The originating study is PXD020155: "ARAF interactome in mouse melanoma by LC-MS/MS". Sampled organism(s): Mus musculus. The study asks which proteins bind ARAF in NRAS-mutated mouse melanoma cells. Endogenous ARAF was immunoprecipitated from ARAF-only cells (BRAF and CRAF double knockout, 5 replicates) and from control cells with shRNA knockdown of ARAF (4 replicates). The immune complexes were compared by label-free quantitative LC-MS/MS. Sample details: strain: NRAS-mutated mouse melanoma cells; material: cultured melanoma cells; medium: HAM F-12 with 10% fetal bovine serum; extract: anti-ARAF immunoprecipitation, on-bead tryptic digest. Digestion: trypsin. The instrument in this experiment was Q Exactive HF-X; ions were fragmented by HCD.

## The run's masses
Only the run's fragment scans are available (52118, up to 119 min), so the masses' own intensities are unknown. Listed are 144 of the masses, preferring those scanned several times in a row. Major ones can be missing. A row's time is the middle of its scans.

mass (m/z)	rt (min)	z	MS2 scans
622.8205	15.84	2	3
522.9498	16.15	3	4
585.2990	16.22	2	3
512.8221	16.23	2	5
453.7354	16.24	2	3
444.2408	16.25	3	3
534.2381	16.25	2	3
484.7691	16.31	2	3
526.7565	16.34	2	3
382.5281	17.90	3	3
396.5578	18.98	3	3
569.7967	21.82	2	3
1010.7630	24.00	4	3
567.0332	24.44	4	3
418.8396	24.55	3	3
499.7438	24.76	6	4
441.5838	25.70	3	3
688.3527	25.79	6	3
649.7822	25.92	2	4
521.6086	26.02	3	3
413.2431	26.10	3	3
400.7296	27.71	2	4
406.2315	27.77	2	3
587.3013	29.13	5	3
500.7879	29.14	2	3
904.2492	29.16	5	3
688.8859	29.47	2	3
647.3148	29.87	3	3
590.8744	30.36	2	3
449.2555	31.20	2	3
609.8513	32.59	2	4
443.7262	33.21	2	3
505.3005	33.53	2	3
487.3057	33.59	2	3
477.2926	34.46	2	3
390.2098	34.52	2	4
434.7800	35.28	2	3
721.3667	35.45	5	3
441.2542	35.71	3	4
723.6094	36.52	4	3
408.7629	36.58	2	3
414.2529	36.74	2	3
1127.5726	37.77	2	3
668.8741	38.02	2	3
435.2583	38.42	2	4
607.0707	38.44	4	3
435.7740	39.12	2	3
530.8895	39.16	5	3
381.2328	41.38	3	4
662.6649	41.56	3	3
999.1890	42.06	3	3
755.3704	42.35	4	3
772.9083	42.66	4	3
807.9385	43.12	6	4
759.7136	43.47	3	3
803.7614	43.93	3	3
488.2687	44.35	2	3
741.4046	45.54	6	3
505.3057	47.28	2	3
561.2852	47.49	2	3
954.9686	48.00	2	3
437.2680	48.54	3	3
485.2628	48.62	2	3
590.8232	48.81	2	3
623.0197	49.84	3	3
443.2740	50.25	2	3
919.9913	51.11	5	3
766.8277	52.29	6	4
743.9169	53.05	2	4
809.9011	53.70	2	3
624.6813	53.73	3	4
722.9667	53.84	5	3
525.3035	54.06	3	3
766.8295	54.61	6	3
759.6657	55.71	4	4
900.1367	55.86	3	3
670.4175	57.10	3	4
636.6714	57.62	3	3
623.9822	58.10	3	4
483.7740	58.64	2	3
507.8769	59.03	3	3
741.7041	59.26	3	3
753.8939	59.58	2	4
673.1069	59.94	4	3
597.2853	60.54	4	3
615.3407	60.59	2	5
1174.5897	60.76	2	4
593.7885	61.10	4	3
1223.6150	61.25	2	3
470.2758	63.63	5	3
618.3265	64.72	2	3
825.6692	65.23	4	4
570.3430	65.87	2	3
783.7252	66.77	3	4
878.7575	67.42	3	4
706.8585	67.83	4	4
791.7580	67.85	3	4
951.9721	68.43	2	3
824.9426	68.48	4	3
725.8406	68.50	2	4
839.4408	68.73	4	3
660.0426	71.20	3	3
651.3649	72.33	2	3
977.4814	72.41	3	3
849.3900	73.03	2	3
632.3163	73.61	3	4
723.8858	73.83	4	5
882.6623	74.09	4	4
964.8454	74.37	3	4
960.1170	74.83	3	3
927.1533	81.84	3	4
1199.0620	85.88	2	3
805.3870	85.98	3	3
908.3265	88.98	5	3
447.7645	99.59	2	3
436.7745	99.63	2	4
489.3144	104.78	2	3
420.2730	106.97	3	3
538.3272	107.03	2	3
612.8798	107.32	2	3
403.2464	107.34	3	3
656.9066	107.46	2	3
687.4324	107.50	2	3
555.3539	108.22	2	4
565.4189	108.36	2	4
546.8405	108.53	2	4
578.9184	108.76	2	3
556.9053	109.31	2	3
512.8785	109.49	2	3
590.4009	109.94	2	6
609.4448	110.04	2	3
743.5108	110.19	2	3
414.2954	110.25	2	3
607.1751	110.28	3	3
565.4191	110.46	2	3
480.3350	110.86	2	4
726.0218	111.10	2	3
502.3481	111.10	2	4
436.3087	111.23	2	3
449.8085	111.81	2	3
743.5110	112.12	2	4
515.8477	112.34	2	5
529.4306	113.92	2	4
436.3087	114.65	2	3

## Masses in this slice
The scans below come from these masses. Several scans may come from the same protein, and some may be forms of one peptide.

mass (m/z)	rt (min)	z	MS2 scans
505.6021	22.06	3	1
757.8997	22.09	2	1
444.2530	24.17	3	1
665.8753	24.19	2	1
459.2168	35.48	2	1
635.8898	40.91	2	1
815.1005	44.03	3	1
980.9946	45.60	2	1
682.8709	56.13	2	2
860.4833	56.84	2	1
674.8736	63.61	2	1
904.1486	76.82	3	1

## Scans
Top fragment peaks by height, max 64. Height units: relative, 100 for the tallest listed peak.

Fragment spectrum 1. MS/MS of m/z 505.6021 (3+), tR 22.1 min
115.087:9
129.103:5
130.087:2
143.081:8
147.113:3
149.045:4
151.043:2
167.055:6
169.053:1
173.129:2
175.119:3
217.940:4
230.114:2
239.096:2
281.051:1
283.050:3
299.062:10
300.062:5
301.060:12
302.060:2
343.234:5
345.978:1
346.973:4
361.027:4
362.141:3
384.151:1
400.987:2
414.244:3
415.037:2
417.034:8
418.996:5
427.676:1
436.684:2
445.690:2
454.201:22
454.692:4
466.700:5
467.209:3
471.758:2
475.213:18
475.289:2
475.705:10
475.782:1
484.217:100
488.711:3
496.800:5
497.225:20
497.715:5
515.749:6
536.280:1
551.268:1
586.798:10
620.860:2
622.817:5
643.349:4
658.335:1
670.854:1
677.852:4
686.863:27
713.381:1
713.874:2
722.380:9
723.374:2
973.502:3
Assignments:
- 147.113: y1 +K
- 343.234: y3 +PV
- 414.244: y7++
- 471.758: y8++ +D
- 536.280: y9++ +E
- 586.798: y10++ +T
- 643.349: y11++ +L
- 686.863: y12++ +S
- 722.380: y13++ +A
- 143.081: b2 +AA
- 230.114: b3 +S
- 129.103: y1-H2O
- 130.087: y1-NH3
- 677.852: y12-H2O++
- 713.381: y13-H2O++
- 713.874: y13-NH3++
- 115.087: a2
Call: AASLTEDRGRDPVK (0.99)

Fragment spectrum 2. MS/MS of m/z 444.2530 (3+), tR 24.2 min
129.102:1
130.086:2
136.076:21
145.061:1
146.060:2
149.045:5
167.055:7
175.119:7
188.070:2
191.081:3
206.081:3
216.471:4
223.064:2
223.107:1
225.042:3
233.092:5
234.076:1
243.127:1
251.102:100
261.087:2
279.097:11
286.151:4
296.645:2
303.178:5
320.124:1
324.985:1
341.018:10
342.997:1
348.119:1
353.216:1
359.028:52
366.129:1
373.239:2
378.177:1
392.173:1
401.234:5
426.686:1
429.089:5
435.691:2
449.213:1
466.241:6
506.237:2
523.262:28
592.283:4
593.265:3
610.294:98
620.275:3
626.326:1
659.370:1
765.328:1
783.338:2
Assignments:
- 353.216: y6++
- 145.061: b2 +GS
- 626.326: b6
- 129.102: y1-H2O
- 130.086: y1-NH3
Call: GSRPIDTSRLTK (0.60)

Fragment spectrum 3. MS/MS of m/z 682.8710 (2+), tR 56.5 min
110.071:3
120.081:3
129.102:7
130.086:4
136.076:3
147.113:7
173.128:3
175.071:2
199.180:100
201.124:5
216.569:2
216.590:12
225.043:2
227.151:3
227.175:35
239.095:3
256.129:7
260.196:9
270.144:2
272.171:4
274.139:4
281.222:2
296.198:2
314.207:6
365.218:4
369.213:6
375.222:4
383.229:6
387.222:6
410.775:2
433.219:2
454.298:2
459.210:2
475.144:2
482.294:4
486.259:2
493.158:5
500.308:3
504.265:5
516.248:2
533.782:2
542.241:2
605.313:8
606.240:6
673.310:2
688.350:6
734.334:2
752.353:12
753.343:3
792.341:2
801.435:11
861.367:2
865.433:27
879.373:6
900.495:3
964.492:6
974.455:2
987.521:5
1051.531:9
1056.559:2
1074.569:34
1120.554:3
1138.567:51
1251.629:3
Assignments:
- 147.113: y1 +K
- 260.196: y2 +I
- 375.222: y3 +D
- 504.265: y4 +E
- 605.313: y5 +T
- 752.353: y6 +M(+15.99)
- 865.433: y7 +I
- 433.219: y7++
- 964.492: y8 +V
- 1051.531: y9 +S
- 1138.567: y10 +S
- 227.175: b2 +II
- 314.207: b3 +S
- 500.308: b5 +SV
- 129.102: y1-H2O
- 130.086: y1-NH3
- 486.259: y4-H2O
- 688.350: y6-CH4SO
- 734.334: y6-H2O
- 801.435: y7-CH4SO
- 1074.569: y10-CH4SO
- 1120.554: y10-H2O
- 296.198: b3-H2O
- 383.229: b4-H2O
- 482.294: b5-H2O
- 199.180: a2
- 173.128: IS-CO internal
- 175.071: SS internal
- 201.124: IS internal
- 256.129: SSV-H2O internal
- 274.139: SSV internal
- 387.222: ISSV internal
- 459.210: TEDI internal
- 493.158: M(+15.99)TED internal
Call: IISSVIM(+15.99)TEDIK (0.99)

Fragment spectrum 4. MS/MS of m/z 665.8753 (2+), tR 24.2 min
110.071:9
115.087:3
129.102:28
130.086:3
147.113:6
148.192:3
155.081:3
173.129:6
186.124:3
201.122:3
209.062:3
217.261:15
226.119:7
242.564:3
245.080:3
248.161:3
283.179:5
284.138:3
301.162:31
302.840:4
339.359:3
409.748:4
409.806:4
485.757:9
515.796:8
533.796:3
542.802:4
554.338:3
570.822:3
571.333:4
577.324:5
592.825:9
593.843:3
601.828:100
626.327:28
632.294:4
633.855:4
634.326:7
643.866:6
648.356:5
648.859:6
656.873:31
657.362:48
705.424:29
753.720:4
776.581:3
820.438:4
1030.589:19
Assignments:
- 147.113: y1 +K
- 248.161: y2 +T
- 705.424: y6
- 1030.589: y9 +PID
- 515.796: y9++
- 593.843: y10++ +R
- 301.162: b3 +GSR
- 626.327: b6 +PID
- 485.757: b9++ +TSR
- 592.825: b11++ +LT
- 129.102: y1-H2O
- 130.086: y1-NH3
- 284.138: b3-NH3
- 656.873: precursor-H2O++
- 657.362: precursor-NH3++
Call: GSRPIDTSRLTK (0.99)

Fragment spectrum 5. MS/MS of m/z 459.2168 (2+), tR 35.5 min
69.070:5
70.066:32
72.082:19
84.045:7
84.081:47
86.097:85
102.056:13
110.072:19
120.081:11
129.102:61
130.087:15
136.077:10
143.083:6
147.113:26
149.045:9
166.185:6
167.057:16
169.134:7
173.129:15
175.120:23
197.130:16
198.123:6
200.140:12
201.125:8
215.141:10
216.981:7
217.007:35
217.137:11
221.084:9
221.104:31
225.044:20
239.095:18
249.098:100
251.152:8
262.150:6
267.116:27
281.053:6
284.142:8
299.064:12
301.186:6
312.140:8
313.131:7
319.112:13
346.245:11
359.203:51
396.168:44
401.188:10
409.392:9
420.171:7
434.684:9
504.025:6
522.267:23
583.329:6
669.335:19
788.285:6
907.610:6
Assignments:
- 175.120: y1 +R
- 262.150: y2 +S
- 359.203: y3 +P
- 522.267: y4 +Y
- 669.335: y5 +F
- 249.098: b2 +(-17.03)-QH
- 396.168: b3 +F
- 84.045: a1
- 221.104: a2
- 70.066: immonium P
- 110.072: immonium H
- 120.081: immonium F
- 136.077: immonium Y
Call: (-17.03)-QHFYPSR (0.99)

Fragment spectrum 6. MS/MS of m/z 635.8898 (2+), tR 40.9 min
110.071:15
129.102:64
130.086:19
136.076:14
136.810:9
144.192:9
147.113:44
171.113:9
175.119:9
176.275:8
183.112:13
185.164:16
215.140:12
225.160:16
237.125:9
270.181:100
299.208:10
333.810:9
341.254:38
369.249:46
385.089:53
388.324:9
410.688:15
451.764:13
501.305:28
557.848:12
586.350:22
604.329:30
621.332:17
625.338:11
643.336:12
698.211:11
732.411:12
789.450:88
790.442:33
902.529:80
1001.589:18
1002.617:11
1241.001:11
Assignments:
- 147.113: y1 +K
- 604.329: y6
- 732.411: y7 +K
- 789.450: y8 +G
- 902.529: y9 +I
- 451.764: y9++
- 1001.589: y10 +V
- 501.305: y10++
- 557.848: y11++ +L
- 586.350: y12++ +G
- 270.181: b3 +VGL
- 369.249: b4 +V
- 130.086: y1-NH3
- 129.102: a2
- 341.254: a4
- 171.113: GL internal
- 215.140: TI internal
- 299.208: IGK internal
Call: VGLVIGKGGETIK (0.99)

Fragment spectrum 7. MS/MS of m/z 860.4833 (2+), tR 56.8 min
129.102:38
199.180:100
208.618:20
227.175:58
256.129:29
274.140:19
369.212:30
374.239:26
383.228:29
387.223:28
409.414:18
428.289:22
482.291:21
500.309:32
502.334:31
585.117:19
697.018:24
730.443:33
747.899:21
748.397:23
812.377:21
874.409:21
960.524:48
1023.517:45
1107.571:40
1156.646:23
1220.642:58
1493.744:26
Relative to scan 3, this peptide measures about 355.22 Da heavier. The peaks in common include scan 3's b2 and b5. Shifted by that mass: scan 3's y1 to 502.334 (y4 here), y3 to 730.443 (y6 here), y5 to 960.524 (y8 here), y6 to 1107.571 (y9 here), y7 to 1220.642 (y10 here).
Assignments:
- 374.239: y3 +LNK
- 502.334: y4 +K
- 730.443: y6 +DI
- 960.524: y8 +TE
- 1107.571: y9 +M(+15.99)
- 1220.642: y10 +I
- 227.175: b2 +II
- 500.309: b5 +SSV
- 129.102: y1-H2O
- 383.228: b4-H2O
- 482.291: b5-H2O
- 199.180: a2
- 256.129: SSV-H2O internal
- 274.140: SSV internal
- 387.223: ISSV internal
Call: IISSVIM(+15.99)TEDIKLNK (0.99)

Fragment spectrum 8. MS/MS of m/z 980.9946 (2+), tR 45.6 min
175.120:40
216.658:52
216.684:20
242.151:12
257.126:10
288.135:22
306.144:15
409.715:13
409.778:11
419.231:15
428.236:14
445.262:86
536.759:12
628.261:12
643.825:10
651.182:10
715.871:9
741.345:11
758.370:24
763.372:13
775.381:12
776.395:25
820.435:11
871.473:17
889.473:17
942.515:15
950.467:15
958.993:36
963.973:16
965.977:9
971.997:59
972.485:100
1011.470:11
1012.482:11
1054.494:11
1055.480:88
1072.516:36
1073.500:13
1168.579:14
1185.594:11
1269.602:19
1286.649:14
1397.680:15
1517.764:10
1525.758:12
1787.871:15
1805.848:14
Assignments:
- 175.120: y1 +R
- 445.262: y3 +NR
- 775.381: y6 +NTD
- 1072.516: y9 +PAE
- 536.759: y9++
- 1185.594: y10 +L
- 1286.649: y11 +T
- 643.825: y11++
- 306.144: b3 +FSA
- 419.231: b4 +L
- 776.395: b7 +QQT
- 889.473: b8 +L
- 428.236: y3-NH3
- 1054.494: y9-H2O
- 1055.480: y9-NH3
- 1269.602: y11-NH3
- 1397.680: y12-NH3
- 1525.758: y13-NH3
- 763.372: y13-NH3++
- 288.135: b3-H2O
- 758.370: b7-H2O
- 871.473: b8-H2O
- 971.997: precursor-H2O++
- 972.485: precursor-NH3++
- 242.151: LQ internal
- 257.126: QQ internal
- 628.261: PAENTD internal
Call: FSALQQTLPAENTDNRR (0.99)

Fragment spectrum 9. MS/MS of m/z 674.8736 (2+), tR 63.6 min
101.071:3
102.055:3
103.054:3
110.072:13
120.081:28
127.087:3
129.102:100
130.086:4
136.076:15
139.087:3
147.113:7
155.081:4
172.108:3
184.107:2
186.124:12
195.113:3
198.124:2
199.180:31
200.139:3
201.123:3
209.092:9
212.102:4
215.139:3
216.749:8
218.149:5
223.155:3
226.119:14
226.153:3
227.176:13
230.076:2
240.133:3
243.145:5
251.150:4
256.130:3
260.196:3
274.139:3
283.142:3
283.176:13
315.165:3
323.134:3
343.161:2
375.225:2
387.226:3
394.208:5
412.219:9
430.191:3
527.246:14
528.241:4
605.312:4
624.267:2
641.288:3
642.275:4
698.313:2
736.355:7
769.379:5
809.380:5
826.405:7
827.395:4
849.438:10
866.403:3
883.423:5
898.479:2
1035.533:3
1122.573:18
Compared with scan 3, the neutral mass is about 15.99 Da lighter. Recurring here: that scan's b2, y1, y2, y3 and y5. Moved by the same mass: scan 3's y6 to 736.355, y7 to 849.438, y9 to 1035.533, y10 to 1122.573.
Assignments:
- 147.113: y1 +K
- 260.196: y2 +I
- 375.225: y3 +D
- 605.312: y5 +TE
- 736.355: y6 +M
- 849.438: y7 +I
- 1035.533: y9 +SV
- 1122.573: y10 +S
- 227.176: b2 +II
- 129.102: y1-H2O
- 130.086: y1-NH3
- 199.180: a2
- 256.130: SSV-H2O internal
- 274.139: SSV internal
- 387.226: ISSV internal
- 102.055: immonium E
Call: IISSVIMTEDIK (0.99)

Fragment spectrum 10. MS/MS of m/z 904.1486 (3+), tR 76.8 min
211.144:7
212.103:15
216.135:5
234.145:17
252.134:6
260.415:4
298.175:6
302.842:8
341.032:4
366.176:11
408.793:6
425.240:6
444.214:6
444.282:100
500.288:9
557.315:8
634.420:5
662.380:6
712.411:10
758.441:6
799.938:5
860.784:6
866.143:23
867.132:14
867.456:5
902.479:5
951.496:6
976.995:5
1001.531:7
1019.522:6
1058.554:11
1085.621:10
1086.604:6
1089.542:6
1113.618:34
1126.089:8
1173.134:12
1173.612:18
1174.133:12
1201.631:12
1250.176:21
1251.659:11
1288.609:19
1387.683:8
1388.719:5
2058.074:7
Assignments:
- 234.145: y2 +SK
- 444.282: y4 +PI
- 758.441: y7 +NTV
- 1001.531: y9 +GW
- 1058.554: y10 +G
- 1173.612: y11 +D
- 1288.609: y12 +D
- 1387.683: y13 +V
- 1019.522: y19++
- 1173.134: y22++ +PPI
- 1201.631: y23++ +G
- 1250.176: y24++ +P
- 212.103: b3 +GGP
- 366.176: b5 +PG
- 1113.618: b12
- 557.315: b12++
- 662.380: b14++ +PL
- 976.995: b20++
- 216.135: y2-H2O
- 1085.621: a12
- 211.144: PI internal
- 252.134: GPP internal
- 298.175: TVP internal
- 425.240: PLVD internal
Call: GGPPGPPINRGLPLVDDGGWNTVPISK (0.99)

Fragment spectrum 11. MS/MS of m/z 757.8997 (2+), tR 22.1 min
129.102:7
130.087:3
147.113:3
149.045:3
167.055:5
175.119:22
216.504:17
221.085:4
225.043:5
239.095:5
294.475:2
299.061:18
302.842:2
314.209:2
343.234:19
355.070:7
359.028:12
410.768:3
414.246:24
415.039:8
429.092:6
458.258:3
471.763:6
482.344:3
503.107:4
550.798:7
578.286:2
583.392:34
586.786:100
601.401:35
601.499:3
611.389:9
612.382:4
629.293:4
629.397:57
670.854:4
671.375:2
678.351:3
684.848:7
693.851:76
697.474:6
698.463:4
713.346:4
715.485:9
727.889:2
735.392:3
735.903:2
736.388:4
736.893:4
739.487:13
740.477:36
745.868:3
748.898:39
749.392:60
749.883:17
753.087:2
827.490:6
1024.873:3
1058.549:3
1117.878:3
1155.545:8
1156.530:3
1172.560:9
The same neutral mass as scan 1, at another charge and at about the same time. The peaks in common include that scan's y1, y3, y7++ and y8++.
Assignments:
- 147.113: y1 +K
- 343.234: y3 +PV
- 458.258: y4 +D
- 671.375: y6 +GR
- 827.490: y7 +R
- 414.246: y7++
- 471.763: y8++ +D
- 1172.560: b11
- 586.786: b11++
- 684.848: b13++ +PV
- 129.102: y1-H2O
- 130.087: y1-NH3
- 578.286: y10-NH3++
- 678.351: y12-NH3++
- 1155.545: b11-NH3
- 748.898: precursor-H2O++
- 749.392: precursor-NH3++
Call: AASLTEDRGRDPVK (0.90)

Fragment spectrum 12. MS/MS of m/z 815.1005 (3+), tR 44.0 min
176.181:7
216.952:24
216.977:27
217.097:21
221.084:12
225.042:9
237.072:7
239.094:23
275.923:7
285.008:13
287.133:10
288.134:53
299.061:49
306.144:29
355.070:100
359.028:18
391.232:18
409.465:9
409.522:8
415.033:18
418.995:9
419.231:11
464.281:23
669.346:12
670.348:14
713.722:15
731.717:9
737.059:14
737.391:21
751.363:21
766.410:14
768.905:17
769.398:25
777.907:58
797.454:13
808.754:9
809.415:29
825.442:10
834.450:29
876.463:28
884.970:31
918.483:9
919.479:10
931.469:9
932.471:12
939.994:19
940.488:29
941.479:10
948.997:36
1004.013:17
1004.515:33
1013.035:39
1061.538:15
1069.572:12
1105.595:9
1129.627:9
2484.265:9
Compared with scan 8, this peptide measures about 482.31 Da heavier. Shared peaks include scan 8's b3 and b4. Shifted by that mass, divided by the ion's charge: scan 8's y9++ to 777.907 (y13++ here), y11++ to 884.970 (y15++ here).
Assignments:
- 464.281: y7++
- 777.907: y13++
- 834.450: y14++ +L
- 884.970: y15++ +T
- 948.997: y16++ +Q
- 1013.035: y17++ +Q
- 1069.572: y18++ +L
- 737.059: y19+++ +A
- 306.144: b3 +FSA
- 419.231: b4 +L
- 768.905: y13-H2O++
- 769.398: y13-NH3++
- 825.442: y14-H2O++
- 876.463: y15-NH3++
- 939.994: y16-H2O++
- 940.488: y16-NH3++
- 1004.013: y17-H2O++
- 1004.515: y17-NH3++
- 217.097: b2-H2O
- 288.134: b3-H2O
- 391.232: a4
- 809.415: precursor-NH3+++
- 737.391: y19+++ 13C
Call: FSALQQTLPAENTDNRRVVQR (0.90)

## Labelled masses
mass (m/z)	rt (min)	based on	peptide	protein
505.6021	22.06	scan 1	AASLTEDRGRDPVK	Eif4g1
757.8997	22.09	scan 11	AASLTEDRGRDPVK	Eif4g1
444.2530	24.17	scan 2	GSRPIDTSRLTK (uncertain)	Eif4g1, if the peptide is right
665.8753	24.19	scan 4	GSRPIDTSRLTK	Eif4g1
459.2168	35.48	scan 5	(-17.03)-QHFYPSR	Eif4g1
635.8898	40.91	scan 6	VGLVIGKGGETIK	Fubp3
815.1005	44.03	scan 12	FSALQQTLPAENTDNRRVVQR	Eif4g1
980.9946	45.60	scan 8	FSALQQTLPAENTDNRR	Eif4g1
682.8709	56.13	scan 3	IISSVIM(+15.99)TEDIK	Eif4g1
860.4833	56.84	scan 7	IISSVIM(+15.99)TEDIKLNK	Eif4g1
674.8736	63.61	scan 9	IISSVIMTEDIK	Eif4g1
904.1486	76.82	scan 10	GGPPGPPINRGLPLVDDGGWNTVPISK	Eif4g1

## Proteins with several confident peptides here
- Scans 1, 3, 4, 5, 7, 8, 9, 10, 11 and 12: 8 peptides of Eukaryotic translation initiation factor 4 gamma 1 (Eif4g1, Q6NZJ6). These scans cover residues 56-62, 719-733, 1037-1075, 1125-1145 and 1209-1222 of its 1600 residues. Scan 2 may belong here too.